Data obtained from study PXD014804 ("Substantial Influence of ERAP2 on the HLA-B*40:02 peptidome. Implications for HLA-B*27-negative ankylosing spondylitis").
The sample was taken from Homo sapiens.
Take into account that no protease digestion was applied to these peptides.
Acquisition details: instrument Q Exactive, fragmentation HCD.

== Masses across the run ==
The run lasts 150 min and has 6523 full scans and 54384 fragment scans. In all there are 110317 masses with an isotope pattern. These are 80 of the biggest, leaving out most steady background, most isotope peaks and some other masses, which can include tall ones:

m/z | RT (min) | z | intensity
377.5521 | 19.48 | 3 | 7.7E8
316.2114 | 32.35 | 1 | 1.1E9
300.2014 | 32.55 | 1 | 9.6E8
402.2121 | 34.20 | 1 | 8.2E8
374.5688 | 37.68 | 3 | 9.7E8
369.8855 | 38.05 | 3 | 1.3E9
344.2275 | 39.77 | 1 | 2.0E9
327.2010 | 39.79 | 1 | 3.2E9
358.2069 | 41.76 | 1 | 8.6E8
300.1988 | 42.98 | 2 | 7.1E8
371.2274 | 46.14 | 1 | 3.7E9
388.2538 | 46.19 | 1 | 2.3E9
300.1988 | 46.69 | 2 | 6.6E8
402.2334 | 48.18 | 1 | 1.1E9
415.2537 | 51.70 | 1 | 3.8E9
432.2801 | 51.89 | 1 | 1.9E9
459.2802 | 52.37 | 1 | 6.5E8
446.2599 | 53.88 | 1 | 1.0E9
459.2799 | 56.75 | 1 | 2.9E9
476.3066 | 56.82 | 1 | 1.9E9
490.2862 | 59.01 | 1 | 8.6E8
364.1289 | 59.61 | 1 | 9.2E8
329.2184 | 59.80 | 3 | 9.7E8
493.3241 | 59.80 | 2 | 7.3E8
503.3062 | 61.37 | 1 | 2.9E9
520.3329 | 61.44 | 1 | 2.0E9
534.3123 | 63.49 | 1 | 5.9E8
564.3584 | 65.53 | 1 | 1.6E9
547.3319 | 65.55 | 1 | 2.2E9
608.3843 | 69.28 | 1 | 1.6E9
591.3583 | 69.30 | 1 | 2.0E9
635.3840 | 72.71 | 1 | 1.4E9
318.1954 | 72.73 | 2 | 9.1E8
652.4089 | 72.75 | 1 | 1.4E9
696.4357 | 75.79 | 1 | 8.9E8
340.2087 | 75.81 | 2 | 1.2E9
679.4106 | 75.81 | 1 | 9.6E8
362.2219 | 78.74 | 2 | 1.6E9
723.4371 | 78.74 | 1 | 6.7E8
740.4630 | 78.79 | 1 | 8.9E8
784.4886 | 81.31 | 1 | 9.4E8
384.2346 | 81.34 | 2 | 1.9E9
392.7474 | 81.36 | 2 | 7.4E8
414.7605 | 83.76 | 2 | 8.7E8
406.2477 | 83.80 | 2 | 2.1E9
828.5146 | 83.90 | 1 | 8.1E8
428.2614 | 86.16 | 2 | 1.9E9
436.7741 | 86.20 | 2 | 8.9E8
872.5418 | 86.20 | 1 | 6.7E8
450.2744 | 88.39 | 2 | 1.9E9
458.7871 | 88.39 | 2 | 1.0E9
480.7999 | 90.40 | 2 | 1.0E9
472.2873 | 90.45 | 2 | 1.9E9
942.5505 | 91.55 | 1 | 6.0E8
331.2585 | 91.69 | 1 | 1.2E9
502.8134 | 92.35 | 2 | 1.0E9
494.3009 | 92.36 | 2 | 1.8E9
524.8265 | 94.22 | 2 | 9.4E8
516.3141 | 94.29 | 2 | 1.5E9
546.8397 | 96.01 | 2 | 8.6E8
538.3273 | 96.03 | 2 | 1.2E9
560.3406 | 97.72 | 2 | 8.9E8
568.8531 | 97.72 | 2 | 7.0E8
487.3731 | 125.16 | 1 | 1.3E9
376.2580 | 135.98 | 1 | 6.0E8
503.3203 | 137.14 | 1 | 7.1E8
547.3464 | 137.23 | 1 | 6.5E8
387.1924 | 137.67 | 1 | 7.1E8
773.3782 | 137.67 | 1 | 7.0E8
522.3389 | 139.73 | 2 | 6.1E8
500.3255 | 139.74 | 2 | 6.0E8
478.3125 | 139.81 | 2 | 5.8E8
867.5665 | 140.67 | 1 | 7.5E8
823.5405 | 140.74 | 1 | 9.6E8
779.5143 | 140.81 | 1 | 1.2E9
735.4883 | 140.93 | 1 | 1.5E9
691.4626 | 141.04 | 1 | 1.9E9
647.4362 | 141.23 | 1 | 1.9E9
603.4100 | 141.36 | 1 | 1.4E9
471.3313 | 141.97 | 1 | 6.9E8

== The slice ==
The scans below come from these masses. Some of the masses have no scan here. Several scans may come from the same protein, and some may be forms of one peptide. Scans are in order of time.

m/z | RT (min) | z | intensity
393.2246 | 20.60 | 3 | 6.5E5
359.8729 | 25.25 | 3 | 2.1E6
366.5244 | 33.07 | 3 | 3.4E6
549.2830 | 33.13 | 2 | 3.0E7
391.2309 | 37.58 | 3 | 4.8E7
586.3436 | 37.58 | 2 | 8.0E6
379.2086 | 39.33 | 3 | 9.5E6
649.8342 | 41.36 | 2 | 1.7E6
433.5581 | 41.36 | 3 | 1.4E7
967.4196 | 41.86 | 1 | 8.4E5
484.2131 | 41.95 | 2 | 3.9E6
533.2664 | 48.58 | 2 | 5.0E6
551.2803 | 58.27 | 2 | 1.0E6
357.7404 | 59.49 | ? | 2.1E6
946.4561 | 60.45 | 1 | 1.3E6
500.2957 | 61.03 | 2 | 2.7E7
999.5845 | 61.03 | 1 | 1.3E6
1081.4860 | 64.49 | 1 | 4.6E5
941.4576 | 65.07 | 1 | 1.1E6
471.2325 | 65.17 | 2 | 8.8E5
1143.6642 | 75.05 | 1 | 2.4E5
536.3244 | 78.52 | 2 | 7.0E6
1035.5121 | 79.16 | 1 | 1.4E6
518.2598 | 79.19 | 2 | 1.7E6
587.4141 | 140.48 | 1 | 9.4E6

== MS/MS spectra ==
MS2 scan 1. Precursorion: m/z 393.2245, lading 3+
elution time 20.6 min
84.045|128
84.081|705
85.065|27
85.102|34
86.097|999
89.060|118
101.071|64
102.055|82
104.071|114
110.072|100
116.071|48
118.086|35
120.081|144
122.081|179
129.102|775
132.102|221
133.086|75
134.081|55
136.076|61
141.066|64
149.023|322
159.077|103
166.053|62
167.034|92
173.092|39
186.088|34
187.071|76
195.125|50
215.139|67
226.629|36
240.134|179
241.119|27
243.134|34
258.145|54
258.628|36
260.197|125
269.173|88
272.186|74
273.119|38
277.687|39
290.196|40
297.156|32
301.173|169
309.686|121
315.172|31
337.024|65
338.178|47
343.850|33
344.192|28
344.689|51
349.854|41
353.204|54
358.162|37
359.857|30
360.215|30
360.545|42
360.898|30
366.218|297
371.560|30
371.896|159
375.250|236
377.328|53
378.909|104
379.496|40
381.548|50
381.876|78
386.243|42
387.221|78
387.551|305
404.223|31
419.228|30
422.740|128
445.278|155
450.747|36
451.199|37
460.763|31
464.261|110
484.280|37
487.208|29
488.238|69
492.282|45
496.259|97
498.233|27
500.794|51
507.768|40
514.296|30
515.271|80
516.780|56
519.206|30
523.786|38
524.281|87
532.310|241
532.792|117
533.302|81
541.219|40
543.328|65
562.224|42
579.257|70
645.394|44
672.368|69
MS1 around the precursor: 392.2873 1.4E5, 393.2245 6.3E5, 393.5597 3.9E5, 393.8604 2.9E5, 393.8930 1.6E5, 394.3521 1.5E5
Likeliest peptide: KEKM(ox)ISGQKL
Est. probability: 0.99
Other possibilities: none
From: Kinesin-like protein KIF23 (KIF23, Q02241)
Peak identities:
y1	132.102
y2	260.197
y4	445.278
y5	532.310
y6	645.394
y8^2	460.763
b2	258.145
b3	386.243
b9^2	523.786
y5-H2O	514.296
b2-H2O	240.134
b2-NH3	241.119
b4-NH3^2	258.628
b5-NH3^2	315.172
parent-H2O^3	387.221
parent-NH3^3	387.551
internal-SGQ	273.119
imm E-H2O	84.045
imm K-NH3	84.081
imm L/I	86.097
imm Q	101.071
imm E	102.055

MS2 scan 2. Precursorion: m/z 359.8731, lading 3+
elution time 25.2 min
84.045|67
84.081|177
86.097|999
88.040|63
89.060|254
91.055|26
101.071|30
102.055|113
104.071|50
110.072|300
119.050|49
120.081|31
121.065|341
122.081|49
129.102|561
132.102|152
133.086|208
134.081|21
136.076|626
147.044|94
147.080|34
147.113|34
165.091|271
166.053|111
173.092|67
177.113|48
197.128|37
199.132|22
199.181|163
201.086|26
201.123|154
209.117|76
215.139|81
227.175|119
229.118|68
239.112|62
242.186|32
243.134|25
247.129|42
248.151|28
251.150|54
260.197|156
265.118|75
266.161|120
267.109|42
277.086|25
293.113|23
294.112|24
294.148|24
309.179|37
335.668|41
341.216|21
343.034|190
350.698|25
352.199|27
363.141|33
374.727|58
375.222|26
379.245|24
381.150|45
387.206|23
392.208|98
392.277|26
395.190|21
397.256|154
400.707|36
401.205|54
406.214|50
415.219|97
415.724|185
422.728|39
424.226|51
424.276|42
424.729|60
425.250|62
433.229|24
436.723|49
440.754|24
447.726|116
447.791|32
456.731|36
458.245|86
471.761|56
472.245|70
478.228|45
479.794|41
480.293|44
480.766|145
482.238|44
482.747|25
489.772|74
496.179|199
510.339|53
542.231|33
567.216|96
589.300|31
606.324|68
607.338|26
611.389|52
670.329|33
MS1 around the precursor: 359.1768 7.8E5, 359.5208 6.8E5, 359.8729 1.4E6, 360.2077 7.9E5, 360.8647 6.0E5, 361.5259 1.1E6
Likeliest peptide: VETHTIHKI
Est. probability: 0.99
Other possibilities: none
From: Glucocorticoid modulatory element-binding protein 1 (GMEB1, Q9Y692)
Peak identities:
y1	132.102
y2	260.197
y3	397.256
y3^2	199.132
y4	510.339
y5	611.389
y6^2	374.727
y7^2	425.250
y8^2	489.772
b2	229.118
y2-H2O	242.186
y3-H2O	379.245
y8-H2O^2	480.766
b7-H2O^2	400.707
a2	201.123
internal-HTI	352.199
internal-TIHK	480.293
imm E-H2O	84.045
imm K-NH3	84.081
imm L/I	86.097
imm E	102.055
imm H	110.072

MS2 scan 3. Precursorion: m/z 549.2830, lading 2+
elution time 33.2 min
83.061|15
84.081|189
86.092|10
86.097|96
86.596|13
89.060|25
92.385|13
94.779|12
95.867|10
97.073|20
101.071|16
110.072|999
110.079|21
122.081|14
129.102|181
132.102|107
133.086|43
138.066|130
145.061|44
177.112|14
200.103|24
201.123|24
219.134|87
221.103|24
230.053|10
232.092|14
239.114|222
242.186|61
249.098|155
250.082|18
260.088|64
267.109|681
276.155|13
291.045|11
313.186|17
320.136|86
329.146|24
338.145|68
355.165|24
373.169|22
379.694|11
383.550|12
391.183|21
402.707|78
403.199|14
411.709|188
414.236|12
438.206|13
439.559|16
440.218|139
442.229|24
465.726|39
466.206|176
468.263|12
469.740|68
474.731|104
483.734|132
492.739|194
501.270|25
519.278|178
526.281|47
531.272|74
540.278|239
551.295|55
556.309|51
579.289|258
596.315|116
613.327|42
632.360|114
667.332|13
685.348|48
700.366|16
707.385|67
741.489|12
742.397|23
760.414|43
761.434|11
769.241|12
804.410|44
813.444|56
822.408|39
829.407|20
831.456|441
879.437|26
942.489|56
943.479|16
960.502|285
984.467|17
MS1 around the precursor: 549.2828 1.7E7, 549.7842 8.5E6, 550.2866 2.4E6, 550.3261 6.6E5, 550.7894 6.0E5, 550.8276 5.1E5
Likeliest peptide: HEALKENGVT
Est. probability: 0.90
Other possibilities: none
From: Synaptic vesicle membrane protein VAT-1 homolog (VAT1, Q99536)
Peak identities:
y2	219.134
y3	276.155
y7	760.414
y8	831.456
y9	960.502
b2	267.109
b3	338.145
b7	822.408
b7^2	411.709
b8	879.437
b8^2	440.218
y2-H2O	201.123
y4-NH3	373.169
y8-H2O	813.444
y9-H2O	942.489
y9-NH3	943.479
b2-H2O	249.098
b3-H2O	320.136
b7-H2O^2	402.707
b7-NH3^2	403.199
a2	239.114
parent-H2O^2	540.278
internal-LK	242.186
imm K-NH3	84.081
imm L/I	86.097
imm H	110.072

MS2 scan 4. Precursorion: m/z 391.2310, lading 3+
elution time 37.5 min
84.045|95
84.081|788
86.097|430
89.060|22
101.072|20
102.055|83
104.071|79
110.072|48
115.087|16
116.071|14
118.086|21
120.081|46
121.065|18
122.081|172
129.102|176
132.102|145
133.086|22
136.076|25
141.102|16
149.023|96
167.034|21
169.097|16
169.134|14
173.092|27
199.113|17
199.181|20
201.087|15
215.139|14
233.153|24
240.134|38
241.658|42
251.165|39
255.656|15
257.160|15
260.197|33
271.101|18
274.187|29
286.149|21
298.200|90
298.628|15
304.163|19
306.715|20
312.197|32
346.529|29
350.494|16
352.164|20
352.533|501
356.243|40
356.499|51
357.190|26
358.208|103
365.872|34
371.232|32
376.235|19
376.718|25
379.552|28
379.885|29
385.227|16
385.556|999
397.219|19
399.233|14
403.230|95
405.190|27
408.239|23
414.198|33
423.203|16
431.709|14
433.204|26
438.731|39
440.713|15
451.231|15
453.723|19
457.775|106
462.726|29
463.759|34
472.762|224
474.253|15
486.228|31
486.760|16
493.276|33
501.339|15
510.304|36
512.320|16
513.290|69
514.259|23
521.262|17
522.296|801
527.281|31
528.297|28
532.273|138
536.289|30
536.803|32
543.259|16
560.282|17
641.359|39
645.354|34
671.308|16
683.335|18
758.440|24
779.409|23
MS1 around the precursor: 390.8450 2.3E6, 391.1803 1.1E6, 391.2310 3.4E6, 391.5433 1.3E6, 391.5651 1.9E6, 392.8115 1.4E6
Likeliest peptide: KERLLEERV
Est. probability: 0.99
Other possibilities: none
From: Armadillo repeat-containing protein 8 (ARMC8, Q8IUR7)
Peak identities:
y1	118.086
y2	274.187
y3	403.230
y4	532.273
y5	645.354
y6	758.440
y7^2	457.775
y8^2	522.296
b6^2	385.227
y2-NH3	257.160
y4-H2O	514.259
y8-H2O^2	513.290
b2-H2O	240.134
b3-NH3	397.219
b3-NH3^2	199.113
b4-NH3	510.304
b4-NH3^2	255.656
b5-NH3^2	312.197
b6-NH3^2	376.718
parent-NH3^3	385.556
internal-ER	286.149
internal-ERL	399.233
internal-ERLL	512.320
imm E-H2O	84.045
imm K-NH3	84.081
imm L/I	86.097
imm E	102.055

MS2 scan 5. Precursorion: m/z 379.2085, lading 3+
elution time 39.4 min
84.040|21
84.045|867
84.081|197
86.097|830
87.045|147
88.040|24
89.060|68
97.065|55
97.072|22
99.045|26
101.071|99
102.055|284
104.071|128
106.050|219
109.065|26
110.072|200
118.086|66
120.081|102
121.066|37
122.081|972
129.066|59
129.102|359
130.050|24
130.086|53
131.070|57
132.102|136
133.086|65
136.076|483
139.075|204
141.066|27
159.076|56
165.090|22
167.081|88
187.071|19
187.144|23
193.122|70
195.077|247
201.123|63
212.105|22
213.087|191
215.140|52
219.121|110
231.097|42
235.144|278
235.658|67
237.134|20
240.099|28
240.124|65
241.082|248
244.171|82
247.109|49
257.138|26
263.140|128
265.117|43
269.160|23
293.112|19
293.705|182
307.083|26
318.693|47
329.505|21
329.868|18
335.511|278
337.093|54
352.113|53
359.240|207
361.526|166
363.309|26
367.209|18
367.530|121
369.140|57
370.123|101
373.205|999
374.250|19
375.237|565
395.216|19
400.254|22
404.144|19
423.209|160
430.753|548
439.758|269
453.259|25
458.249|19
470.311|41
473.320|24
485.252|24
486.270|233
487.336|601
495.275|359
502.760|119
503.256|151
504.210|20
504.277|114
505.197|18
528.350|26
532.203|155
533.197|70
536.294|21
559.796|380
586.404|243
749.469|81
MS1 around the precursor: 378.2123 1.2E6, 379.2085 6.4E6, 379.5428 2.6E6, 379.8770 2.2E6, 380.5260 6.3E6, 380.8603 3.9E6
Likeliest peptide: QEEYVKRAL
Est. probability: 0.99
Other possibilities: none
From: Fructose-bisphosphate aldolase A (ALDOA, P04075)
Peak identities:
y1	132.102
y3	359.240
y4	487.336
y4^2	244.171
y5	586.404
y5^2	293.705
y6	749.469
y6^2	375.237
y7^2	439.758
y8^2	504.277
b8^2	502.760
y4-NH3	470.311
y4-NH3^2	235.658
y7-H2O^2	430.753
y8-H2O^2	495.275
b2-H2O	240.099
b2-NH3	241.082
b3-H2O	369.140
b3-NH3	370.123
b4-H2O	532.203
a1	101.071
parent-H2O^3	373.205
internal-YV-CO	235.144
internal-YV	263.140
internal-EY-CO	265.117
internal-EY	293.112
imm E-H2O	84.045
imm K-NH3	84.081
imm L/I	86.097
imm E	102.055
imm Y	136.076

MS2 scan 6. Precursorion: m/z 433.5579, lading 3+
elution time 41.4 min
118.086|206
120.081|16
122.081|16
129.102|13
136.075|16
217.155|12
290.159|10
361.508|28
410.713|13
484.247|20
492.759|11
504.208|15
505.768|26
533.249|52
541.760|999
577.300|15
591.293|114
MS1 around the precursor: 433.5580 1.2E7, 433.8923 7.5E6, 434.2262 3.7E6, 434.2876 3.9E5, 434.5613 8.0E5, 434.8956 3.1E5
Likeliest peptide: RERHPGSFDVV
Est. probability: 0.99
Other possibilities: none
From: Small ribosomal subunit protein eS4, X isoform (RPS4X, P62701) (or a close relative)
Peak identities:
y1	118.086
y2	217.155
b4^2	290.159
b7^2	410.713
b8^2	484.247
b9^2	541.760
b10^2	591.293
b9-NH3^2	533.249
internal-PGSFD	504.208
imm F	120.081

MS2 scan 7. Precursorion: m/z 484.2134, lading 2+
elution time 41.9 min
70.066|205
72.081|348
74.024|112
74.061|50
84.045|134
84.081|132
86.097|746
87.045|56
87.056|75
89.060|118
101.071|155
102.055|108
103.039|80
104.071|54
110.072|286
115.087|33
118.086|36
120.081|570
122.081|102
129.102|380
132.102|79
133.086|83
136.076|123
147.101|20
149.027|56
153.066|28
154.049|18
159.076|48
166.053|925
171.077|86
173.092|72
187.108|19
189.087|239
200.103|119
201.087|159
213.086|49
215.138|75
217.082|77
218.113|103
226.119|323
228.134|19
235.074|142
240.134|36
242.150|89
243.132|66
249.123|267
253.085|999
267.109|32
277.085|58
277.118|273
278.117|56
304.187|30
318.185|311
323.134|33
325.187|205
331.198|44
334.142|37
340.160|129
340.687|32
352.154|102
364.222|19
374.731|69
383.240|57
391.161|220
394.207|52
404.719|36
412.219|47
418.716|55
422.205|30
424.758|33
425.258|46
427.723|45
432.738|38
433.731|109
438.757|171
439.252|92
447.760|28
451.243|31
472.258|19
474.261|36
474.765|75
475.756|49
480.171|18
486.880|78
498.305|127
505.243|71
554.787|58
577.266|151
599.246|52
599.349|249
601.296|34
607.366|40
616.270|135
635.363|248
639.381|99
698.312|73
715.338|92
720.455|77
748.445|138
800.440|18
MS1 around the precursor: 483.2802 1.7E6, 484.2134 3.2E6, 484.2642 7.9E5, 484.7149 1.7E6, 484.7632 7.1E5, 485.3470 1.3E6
Likeliest peptide: FENPQVSM(ox)
Est. probability: 0.99
Other possibilities: none
From: Armadillo repeat-containing protein 8 (ARMC8, Q8IUR7)
Peak identities:
y1	166.053
y2	253.085
y3	352.154
y5	577.266
b2	277.118
b3	391.161
b5	616.270
b6	715.338
y2-CH4SO	189.087
y2-H2O	235.074
y3-H2O	334.142
b5-NH3	599.246
b6-NH3	698.312
a2	249.123
internal-PQV	325.187
internal-NPQ	340.160
internal-PQVS	412.219
imm P	70.066
imm V	72.081
imm E-H2O	84.045
imm N	87.056
imm Q	101.071
imm E	102.055
imm F	120.081

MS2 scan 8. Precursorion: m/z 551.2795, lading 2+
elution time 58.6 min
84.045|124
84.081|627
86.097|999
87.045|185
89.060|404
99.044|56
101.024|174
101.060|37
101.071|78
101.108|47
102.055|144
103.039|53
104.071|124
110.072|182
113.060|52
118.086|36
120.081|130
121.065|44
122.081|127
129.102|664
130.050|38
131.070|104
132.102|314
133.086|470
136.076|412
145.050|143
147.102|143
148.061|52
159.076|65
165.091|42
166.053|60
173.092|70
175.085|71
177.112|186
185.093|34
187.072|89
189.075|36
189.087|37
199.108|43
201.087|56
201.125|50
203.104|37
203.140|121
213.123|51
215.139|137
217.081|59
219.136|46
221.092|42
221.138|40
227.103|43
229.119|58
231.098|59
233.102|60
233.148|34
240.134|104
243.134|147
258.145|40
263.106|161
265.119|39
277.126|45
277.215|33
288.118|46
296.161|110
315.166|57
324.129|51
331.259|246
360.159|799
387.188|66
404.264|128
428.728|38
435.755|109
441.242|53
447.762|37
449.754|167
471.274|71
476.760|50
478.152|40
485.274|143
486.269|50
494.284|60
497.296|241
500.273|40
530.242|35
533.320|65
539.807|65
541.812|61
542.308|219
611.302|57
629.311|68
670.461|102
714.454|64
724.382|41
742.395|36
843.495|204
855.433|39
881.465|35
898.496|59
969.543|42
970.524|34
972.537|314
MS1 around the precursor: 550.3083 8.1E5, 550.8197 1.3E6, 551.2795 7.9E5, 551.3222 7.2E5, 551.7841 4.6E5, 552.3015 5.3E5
Likeliest peptide: LETGEVIPPM(ox)
Est. probability: 0.99
Other possibilities: none
From: NADH dehydrogenase [ubiquinone] 1 beta subcomplex subunit 6 (NDUFB6, O95139)
Peak identities:
y1	166.053
y2	263.106
y3	360.159
b2	243.134
b5	530.242
b6	629.311
b7	742.395
y2-CH4SO	199.108
y3-CH4SO	296.161
b6-H2O	611.302
b7-H2O	724.382
a2	215.139
internal-ETG	288.118
imm E-H2O	84.045
imm L/I	86.097
imm E	102.055
Further peaks fit a co-eluting peptide: KEEERLIAL, 2+, precursor 550.82. Ions: y1 132.102, y2 203.140, b2 258.145, b3 387.188, y6 714.454, y7 843.495, b7 898.496, y8 972.537

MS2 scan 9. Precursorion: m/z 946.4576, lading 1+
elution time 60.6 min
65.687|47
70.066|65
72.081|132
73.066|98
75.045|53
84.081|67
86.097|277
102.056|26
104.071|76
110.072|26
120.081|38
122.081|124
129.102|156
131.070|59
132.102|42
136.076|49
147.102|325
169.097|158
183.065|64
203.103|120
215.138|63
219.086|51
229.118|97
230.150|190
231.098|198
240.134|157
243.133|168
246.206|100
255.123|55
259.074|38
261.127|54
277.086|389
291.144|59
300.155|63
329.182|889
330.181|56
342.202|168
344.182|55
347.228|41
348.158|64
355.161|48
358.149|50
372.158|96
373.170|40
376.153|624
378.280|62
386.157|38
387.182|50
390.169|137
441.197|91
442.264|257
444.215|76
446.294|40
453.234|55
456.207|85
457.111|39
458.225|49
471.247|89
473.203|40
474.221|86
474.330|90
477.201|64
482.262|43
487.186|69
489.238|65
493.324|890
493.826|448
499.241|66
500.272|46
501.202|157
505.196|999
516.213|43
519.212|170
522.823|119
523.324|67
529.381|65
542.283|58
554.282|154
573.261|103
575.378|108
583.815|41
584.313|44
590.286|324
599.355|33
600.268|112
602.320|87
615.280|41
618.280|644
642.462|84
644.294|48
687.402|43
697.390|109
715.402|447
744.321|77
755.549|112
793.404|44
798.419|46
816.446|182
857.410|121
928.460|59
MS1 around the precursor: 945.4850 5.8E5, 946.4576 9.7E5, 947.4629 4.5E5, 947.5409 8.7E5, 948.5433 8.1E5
Likeliest peptide: M(ox)EVELPAAA
Est. probability: 0.99
Other possibilities: none
From: Kinesin-like protein KIF2C (KIF2C, Q99661)
Peak identities:
y4	329.182
y5	442.264
b2	277.086
b3	376.153
b4	505.196
b5	618.280
b8	857.410
b4-CH4SO	441.197
b4-H2O	487.186
b5-CH4SO	554.282
b5-H2O	600.268
b8-CH4SO	793.404
a3	348.158
a4	477.201
a5	590.286
internal-PAA	240.134
internal-VEL	342.202
internal-EVEL	471.247
imm P	70.066
imm V	72.081
imm L/I	86.097
imm E	102.056

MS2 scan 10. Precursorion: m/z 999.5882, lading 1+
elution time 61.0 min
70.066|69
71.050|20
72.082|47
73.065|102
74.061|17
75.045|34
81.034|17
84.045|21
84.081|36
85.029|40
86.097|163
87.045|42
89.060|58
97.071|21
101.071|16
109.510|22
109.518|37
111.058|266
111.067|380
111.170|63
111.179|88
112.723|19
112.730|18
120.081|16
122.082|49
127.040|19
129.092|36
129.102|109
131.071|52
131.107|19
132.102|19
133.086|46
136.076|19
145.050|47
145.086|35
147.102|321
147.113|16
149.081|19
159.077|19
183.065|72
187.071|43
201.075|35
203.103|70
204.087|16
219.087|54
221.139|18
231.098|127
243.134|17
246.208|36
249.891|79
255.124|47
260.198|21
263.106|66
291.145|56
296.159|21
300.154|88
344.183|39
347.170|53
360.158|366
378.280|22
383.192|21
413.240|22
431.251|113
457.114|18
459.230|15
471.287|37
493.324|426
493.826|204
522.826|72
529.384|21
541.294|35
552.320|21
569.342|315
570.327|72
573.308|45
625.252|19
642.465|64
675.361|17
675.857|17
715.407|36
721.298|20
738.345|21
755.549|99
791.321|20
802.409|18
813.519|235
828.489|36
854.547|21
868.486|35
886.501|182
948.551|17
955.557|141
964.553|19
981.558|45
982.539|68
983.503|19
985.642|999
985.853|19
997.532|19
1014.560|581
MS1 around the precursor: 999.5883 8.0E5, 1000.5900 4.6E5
Likeliest peptide: GELIRPTTL
Est. probability: 0.98
Other possibilities: none
From: E3 SUMO-protein ligase PIAS3 (PIAS3, Q9Y6X2)
Peak identities:
y1	132.102
y4	431.251
y7	813.519
b2	187.071
b3	300.154
b4	413.240
b5	569.342
b8	868.486
y5-NH3	570.327
b5-NH3	552.320
a2	159.077
parent-H2O	981.558
imm P	70.066
imm T	74.061
imm E-H2O	84.045
imm L/I	86.097

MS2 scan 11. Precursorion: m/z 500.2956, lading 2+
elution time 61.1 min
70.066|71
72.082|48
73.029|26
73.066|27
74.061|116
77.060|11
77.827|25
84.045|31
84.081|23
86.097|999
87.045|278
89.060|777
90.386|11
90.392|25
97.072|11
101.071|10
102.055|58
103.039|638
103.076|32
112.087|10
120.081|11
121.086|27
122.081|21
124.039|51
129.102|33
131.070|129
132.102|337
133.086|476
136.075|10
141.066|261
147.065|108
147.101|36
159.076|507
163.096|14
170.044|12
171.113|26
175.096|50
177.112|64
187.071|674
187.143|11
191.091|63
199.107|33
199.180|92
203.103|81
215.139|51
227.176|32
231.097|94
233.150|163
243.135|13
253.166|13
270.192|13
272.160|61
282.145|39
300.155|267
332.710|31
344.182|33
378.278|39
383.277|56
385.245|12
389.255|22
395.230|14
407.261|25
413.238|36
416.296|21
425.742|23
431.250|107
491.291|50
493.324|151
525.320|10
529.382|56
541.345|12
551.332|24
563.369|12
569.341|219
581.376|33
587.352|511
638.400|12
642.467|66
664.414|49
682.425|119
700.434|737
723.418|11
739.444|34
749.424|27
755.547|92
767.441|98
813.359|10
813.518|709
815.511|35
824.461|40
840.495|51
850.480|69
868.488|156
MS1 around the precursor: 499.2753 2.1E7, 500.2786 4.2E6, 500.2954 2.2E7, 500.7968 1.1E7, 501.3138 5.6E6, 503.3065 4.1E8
The same neutral mass as scan 10, at another charge and at about the same time. Shared peaks include scan 10's b2, b3, b4, b5, b8, y1, y4 and y7.
Likeliest peptide: GELIRPTTL
Est. probability: 0.99
Other possibilities: none
From: E3 SUMO-protein ligase PIAS3 (PIAS3, Q9Y6X2)
Peak identities:
y1	132.102
y2	233.150
y4	431.250
y5	587.352
y6	700.434
y7	813.518
y7^2	407.261
b2	187.071
b3	300.155
b4	413.238
b5	569.341
b7	767.441
b8	868.488
y2-H2O	215.139
y6-H2O	682.425
b3-H2O	282.145
b4-H2O	395.230
b5-H2O	551.332
b7-H2O	749.424
b8-H2O	850.480
b8-H2O^2	425.742
a2	159.076
a3	272.160
a4	385.245
a5	541.345
a7	739.444
a8	840.495
parent-H2O^2	491.291
internal-PT-CO	171.113
internal-PT	199.107
internal-LI-CO	199.180
internal-TT	203.103
internal-LI	227.176
internal-EL	243.135
internal-IR	270.192
internal-LIR	383.277
imm P	70.066
imm T	74.061
imm E-H2O	84.045
imm L/I	86.097
imm E	102.055
imm R-NH3	112.087

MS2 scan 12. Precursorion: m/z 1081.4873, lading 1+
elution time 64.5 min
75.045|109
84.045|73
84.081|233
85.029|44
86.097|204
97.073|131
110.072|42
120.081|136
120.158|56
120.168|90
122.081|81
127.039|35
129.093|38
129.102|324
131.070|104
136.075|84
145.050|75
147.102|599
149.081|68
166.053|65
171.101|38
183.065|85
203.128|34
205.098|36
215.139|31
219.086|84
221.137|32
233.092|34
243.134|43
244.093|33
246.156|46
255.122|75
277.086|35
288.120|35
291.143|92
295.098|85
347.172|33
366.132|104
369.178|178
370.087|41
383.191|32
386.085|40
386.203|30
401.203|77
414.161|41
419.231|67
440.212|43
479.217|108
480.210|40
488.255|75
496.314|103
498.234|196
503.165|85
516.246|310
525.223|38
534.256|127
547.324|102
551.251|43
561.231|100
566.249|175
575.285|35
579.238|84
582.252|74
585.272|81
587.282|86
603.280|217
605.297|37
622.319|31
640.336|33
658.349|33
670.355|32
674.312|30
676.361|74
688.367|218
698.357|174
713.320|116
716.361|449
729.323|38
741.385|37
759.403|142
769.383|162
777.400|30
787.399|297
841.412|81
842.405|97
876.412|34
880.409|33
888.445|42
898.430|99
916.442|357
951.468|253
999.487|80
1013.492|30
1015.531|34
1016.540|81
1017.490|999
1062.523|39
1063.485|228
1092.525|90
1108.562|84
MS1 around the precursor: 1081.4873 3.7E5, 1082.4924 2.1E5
Likeliest peptide: (pyro)-QEKFSLAEM(ox)
Est. probability: 0.99
Other possibilities: none
From: Cell division cycle protein 27 homolog (CDC27, P30260)
Peak identities:
y1	166.053
y2	295.098
y3	366.132
y4	479.217
y5	566.249
y6	713.320
y7	841.412
b3	369.178
b4	516.246
b5	603.280
b6	716.361
b7	787.399
b8	916.442
y2-H2O	277.086
b4-H2O	498.234
b5-H2O	585.272
b6-H2O	698.357
b7-H2O	769.383
b8-H2O	898.430
a1	84.045
a5	575.285
a6	688.367
a7	759.403
a8	888.445
parent-CH4SO	1017.490
parent-H2O	1063.485
internal-SLAE	401.203
internal-FSLA	419.231
imm K-NH3	84.081
imm L/I	86.097
imm F	120.081

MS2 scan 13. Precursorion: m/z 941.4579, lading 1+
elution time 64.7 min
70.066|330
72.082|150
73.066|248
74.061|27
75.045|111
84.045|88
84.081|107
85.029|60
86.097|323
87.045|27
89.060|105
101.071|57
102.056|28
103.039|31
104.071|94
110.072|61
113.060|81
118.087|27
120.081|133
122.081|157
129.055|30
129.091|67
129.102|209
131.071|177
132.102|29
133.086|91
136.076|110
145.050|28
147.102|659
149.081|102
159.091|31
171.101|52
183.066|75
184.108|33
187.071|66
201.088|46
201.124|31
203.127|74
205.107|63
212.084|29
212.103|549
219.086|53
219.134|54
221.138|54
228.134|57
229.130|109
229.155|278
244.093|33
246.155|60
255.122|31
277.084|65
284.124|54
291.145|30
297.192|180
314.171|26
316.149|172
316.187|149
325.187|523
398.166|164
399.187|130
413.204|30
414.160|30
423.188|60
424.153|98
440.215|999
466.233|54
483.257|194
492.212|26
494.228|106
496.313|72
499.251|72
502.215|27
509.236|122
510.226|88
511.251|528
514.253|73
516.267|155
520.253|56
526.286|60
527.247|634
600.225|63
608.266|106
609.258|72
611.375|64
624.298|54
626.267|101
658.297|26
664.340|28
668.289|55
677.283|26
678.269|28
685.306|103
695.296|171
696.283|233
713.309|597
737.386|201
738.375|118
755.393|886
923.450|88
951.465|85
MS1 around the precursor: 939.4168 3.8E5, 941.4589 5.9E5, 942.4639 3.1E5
Likeliest peptide: GEPNIDSPL
Est. probability: 0.99
Other possibilities: none
From: Ubiquitin-conjugating enzyme E2 C (UBE2C, O00762)
Peak identities:
y1	132.102
y2	229.155
y3	316.187
y7	755.393
b2	187.071
b3	284.124
b4	398.166
b5	511.251
b7	713.309
y4-H2O	413.204
y5-H2O	526.286
y7-H2O	737.386
b5-NH3	494.228
b6-H2O	608.266
b7-H2O	695.296
b7-NH3	696.283
a5	483.257
parent-H2O	923.450
internal-IDS	316.149
internal-PNI	325.187
internal-PNID	440.215
internal-PNIDS	527.247
internal-PNIDSP	624.298
imm P	70.066
imm E-H2O	84.045
imm L/I	86.097
imm E	102.056

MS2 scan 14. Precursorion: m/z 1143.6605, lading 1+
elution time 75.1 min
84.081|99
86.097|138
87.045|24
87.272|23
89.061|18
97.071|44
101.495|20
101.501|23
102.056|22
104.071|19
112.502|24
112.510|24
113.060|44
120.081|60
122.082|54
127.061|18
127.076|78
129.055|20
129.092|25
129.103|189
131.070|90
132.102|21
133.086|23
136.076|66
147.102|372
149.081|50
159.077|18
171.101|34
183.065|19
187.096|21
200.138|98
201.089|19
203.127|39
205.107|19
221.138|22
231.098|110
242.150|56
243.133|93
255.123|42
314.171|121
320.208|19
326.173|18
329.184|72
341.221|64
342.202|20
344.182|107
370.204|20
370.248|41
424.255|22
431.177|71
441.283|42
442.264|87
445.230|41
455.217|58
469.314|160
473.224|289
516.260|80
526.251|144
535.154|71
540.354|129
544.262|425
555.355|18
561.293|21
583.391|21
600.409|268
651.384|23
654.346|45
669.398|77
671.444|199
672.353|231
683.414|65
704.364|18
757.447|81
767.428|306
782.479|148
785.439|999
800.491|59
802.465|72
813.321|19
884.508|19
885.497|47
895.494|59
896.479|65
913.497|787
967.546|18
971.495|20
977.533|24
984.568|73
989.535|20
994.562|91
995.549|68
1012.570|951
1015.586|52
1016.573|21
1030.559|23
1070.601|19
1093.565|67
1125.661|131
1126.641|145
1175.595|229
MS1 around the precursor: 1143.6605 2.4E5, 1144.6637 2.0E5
Likeliest peptide: TELEAKLQVL
Est. probability: 0.99
Other possibilities: none
From: Cytohesin-interacting protein (CYTIP, O60759)
Peak identities:
y1	132.102
y5	600.409
y6	671.444
y7	800.491
b2	231.098
b3	344.182
b4	473.224
b5	544.262
b6	672.353
b7	785.439
b8	913.497
b9	1012.570
y3-H2O	341.221
y7-H2O	782.479
b5-H2O	526.251
b6-H2O	654.346
b7-H2O	767.428
b8-H2O	895.494
b8-NH3	896.479
b9-H2O	994.562
b9-NH3	995.549
a4	445.230
a7	757.447
a9	984.568
parent-H2O	1125.661
parent-NH3	1126.641
internal-AK	200.138
internal-EA	201.089
internal-LQ	242.150
internal-EL	243.133
internal-LEA	314.171
internal-EAK	329.184
internal-KLQ	370.248
internal-AKLQ	441.283
internal-LEAK	442.264
internal-KLQV	469.314
imm K-NH3	84.081
imm L/I	86.097
imm E	102.056

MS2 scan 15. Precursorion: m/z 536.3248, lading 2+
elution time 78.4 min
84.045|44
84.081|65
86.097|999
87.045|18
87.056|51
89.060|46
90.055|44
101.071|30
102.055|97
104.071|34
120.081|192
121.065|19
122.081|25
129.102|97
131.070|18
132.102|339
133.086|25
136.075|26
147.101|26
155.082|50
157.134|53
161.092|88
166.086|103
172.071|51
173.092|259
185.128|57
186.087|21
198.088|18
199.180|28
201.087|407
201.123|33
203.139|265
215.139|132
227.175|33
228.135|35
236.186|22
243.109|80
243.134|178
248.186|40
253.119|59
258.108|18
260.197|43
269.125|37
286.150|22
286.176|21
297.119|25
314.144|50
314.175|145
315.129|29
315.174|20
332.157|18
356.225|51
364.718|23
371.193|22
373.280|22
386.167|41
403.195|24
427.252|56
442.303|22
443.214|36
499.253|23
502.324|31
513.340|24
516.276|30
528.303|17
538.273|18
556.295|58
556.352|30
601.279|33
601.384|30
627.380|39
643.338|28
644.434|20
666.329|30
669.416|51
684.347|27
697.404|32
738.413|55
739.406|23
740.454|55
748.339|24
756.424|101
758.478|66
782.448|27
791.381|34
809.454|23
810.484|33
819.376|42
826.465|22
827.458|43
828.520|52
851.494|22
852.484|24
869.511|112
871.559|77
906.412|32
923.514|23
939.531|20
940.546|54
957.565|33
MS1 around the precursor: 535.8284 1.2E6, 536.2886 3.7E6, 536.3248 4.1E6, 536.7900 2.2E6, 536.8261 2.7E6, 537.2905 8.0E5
Likeliest peptide: AEINKSLLAL
Est. probability: 0.99
Other possibilities: none
From: Kinesin-like protein KIF2C (KIF2C, Q99661) (or a close relative)
Peak identities:
y1	132.102
y2	203.139
y6	644.434
y7	758.478
y8	871.559
b2	201.087
b6	643.338
b7	756.424
b8	869.511
b9	940.546
y2-H2O	185.128
b7-H2O	738.413
b7-NH3	739.406
b8-H2O	851.494
b8-NH3	852.484
b9-NH3	923.514
a2	173.092
a3	286.176
internal-LL-CO	199.180
internal-SL	201.123
internal-EI-CO	215.139
internal-LL	227.175
internal-IN	228.135
internal-EI	243.134
internal-KSLL	442.303
imm E-H2O	84.045
imm K-NH3	84.081
imm L/I	86.097
imm N	87.056
imm E	102.055

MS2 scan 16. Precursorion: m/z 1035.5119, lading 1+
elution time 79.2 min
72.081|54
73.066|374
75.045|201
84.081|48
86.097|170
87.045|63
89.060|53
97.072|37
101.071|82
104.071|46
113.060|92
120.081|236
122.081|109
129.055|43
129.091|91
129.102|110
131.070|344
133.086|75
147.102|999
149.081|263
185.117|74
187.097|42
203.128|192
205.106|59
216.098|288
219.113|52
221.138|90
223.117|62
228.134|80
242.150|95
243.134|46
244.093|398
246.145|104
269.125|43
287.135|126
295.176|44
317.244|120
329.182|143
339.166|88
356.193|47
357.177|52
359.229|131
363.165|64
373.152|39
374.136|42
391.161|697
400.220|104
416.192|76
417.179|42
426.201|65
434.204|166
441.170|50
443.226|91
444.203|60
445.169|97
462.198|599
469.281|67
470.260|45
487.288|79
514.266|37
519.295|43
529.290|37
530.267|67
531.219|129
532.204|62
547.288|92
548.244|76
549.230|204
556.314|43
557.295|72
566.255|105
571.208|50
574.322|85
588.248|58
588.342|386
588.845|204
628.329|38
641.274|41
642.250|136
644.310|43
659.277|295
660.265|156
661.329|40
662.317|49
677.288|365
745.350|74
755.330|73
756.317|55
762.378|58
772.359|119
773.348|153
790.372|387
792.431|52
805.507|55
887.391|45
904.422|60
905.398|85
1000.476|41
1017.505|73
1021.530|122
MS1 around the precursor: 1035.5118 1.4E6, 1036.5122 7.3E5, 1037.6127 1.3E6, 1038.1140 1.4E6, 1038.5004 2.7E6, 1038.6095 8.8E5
Likeliest peptide: NEFASQINL
Est. probability: 0.99
Other possibilities: none
From: Eukaryotic translation initiation factor 3 subunit D (EIF3D, O15371)
Peak identities:
y2	246.145
y3	359.229
y4	487.288
y5	574.322
y7	792.431
b2	244.093
b3	391.161
b4	462.198
b5	549.230
b6	677.288
b7	790.372
b8	904.422
y2-H2O	228.134
y4-H2O	469.281
y4-NH3	470.260
y5-H2O	556.314
y5-NH3	557.295
y6-NH3	628.329
b4-NH3	445.169
b5-H2O	531.219
b5-NH3	532.204
b6-H2O	659.277
b6-NH3	660.265
b7-H2O	772.359
b7-NH3	773.348
b8-NH3	887.391
a2	216.098
a3	363.165
a4	434.204
a7	762.378
parent-H2O	1017.505
internal-FA	219.113
internal-QI	242.150
internal-ASQ-H2O	269.125
internal-ASQ	287.135
internal-SQI	329.182
internal-QIN	356.193
internal-ASQI	400.220
internal-SQIN	443.226
imm L/I	86.097
imm Q	101.071
imm F	120.081

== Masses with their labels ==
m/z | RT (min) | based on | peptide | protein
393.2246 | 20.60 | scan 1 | KEKM(ox)ISGQKL | KIF23
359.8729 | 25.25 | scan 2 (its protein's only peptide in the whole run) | VETHTIHKI | GMEB1 (rests on one peptide)
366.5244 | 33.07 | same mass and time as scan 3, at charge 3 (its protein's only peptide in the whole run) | HEALKENGVT | VAT1 (rests on one peptide)
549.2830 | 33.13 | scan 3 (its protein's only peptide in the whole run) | HEALKENGVT | VAT1 (rests on one peptide)
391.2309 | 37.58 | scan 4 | KERLLEERV | ARMC8
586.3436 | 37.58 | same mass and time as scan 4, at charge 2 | KERLLEERV | ARMC8
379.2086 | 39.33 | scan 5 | QEEYVKRAL | ALDOA
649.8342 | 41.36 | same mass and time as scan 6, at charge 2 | RERHPGSFDVV | RPS4X (or a close relative)
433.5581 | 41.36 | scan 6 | RERHPGSFDVV | RPS4X (or a close relative)
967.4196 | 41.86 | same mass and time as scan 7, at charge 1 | FENPQVSM(ox) | ARMC8
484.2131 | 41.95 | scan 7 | FENPQVSM(ox) | ARMC8
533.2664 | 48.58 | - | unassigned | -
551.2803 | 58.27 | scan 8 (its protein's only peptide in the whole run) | LETGEVIPPM(ox) | NDUFB6 (rests on one peptide)
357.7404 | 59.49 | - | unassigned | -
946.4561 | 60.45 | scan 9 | M(ox)EVELPAAA | KIF2C
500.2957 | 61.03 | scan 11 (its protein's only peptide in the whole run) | GELIRPTTL | PIAS3 (rests on one peptide)
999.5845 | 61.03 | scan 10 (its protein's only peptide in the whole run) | GELIRPTTL | PIAS3 (rests on one peptide)
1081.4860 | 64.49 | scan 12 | (pyro)-QEKFSLAEM(ox) | CDC27
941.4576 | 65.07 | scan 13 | GEPNIDSPL | UBE2C
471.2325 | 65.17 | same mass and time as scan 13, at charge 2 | GEPNIDSPL | UBE2C
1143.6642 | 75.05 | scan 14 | TELEAKLQVL | CYTIP
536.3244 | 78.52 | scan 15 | AEINKSLLAL | KIF2C (or a close relative)
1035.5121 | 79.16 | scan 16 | NEFASQINL | EIF3D
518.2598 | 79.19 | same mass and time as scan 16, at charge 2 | NEFASQINL | EIF3D
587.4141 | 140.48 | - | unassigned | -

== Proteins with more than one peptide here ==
- Scans 4 and 7: 2 peptides of Armadillo repeat-containing protein 8 (ARMC8, Q8IUR7). These scans cover residues 217-224 and 290-298 of its 673 residues.
- Scans 9 and 15: 2 peptides of Kinesin-like protein KIF2C (KIF2C, Q99661). These scans cover residues 129-137 and 514-523 of its 725 residues. 1 of the peptides could also come from a close relative.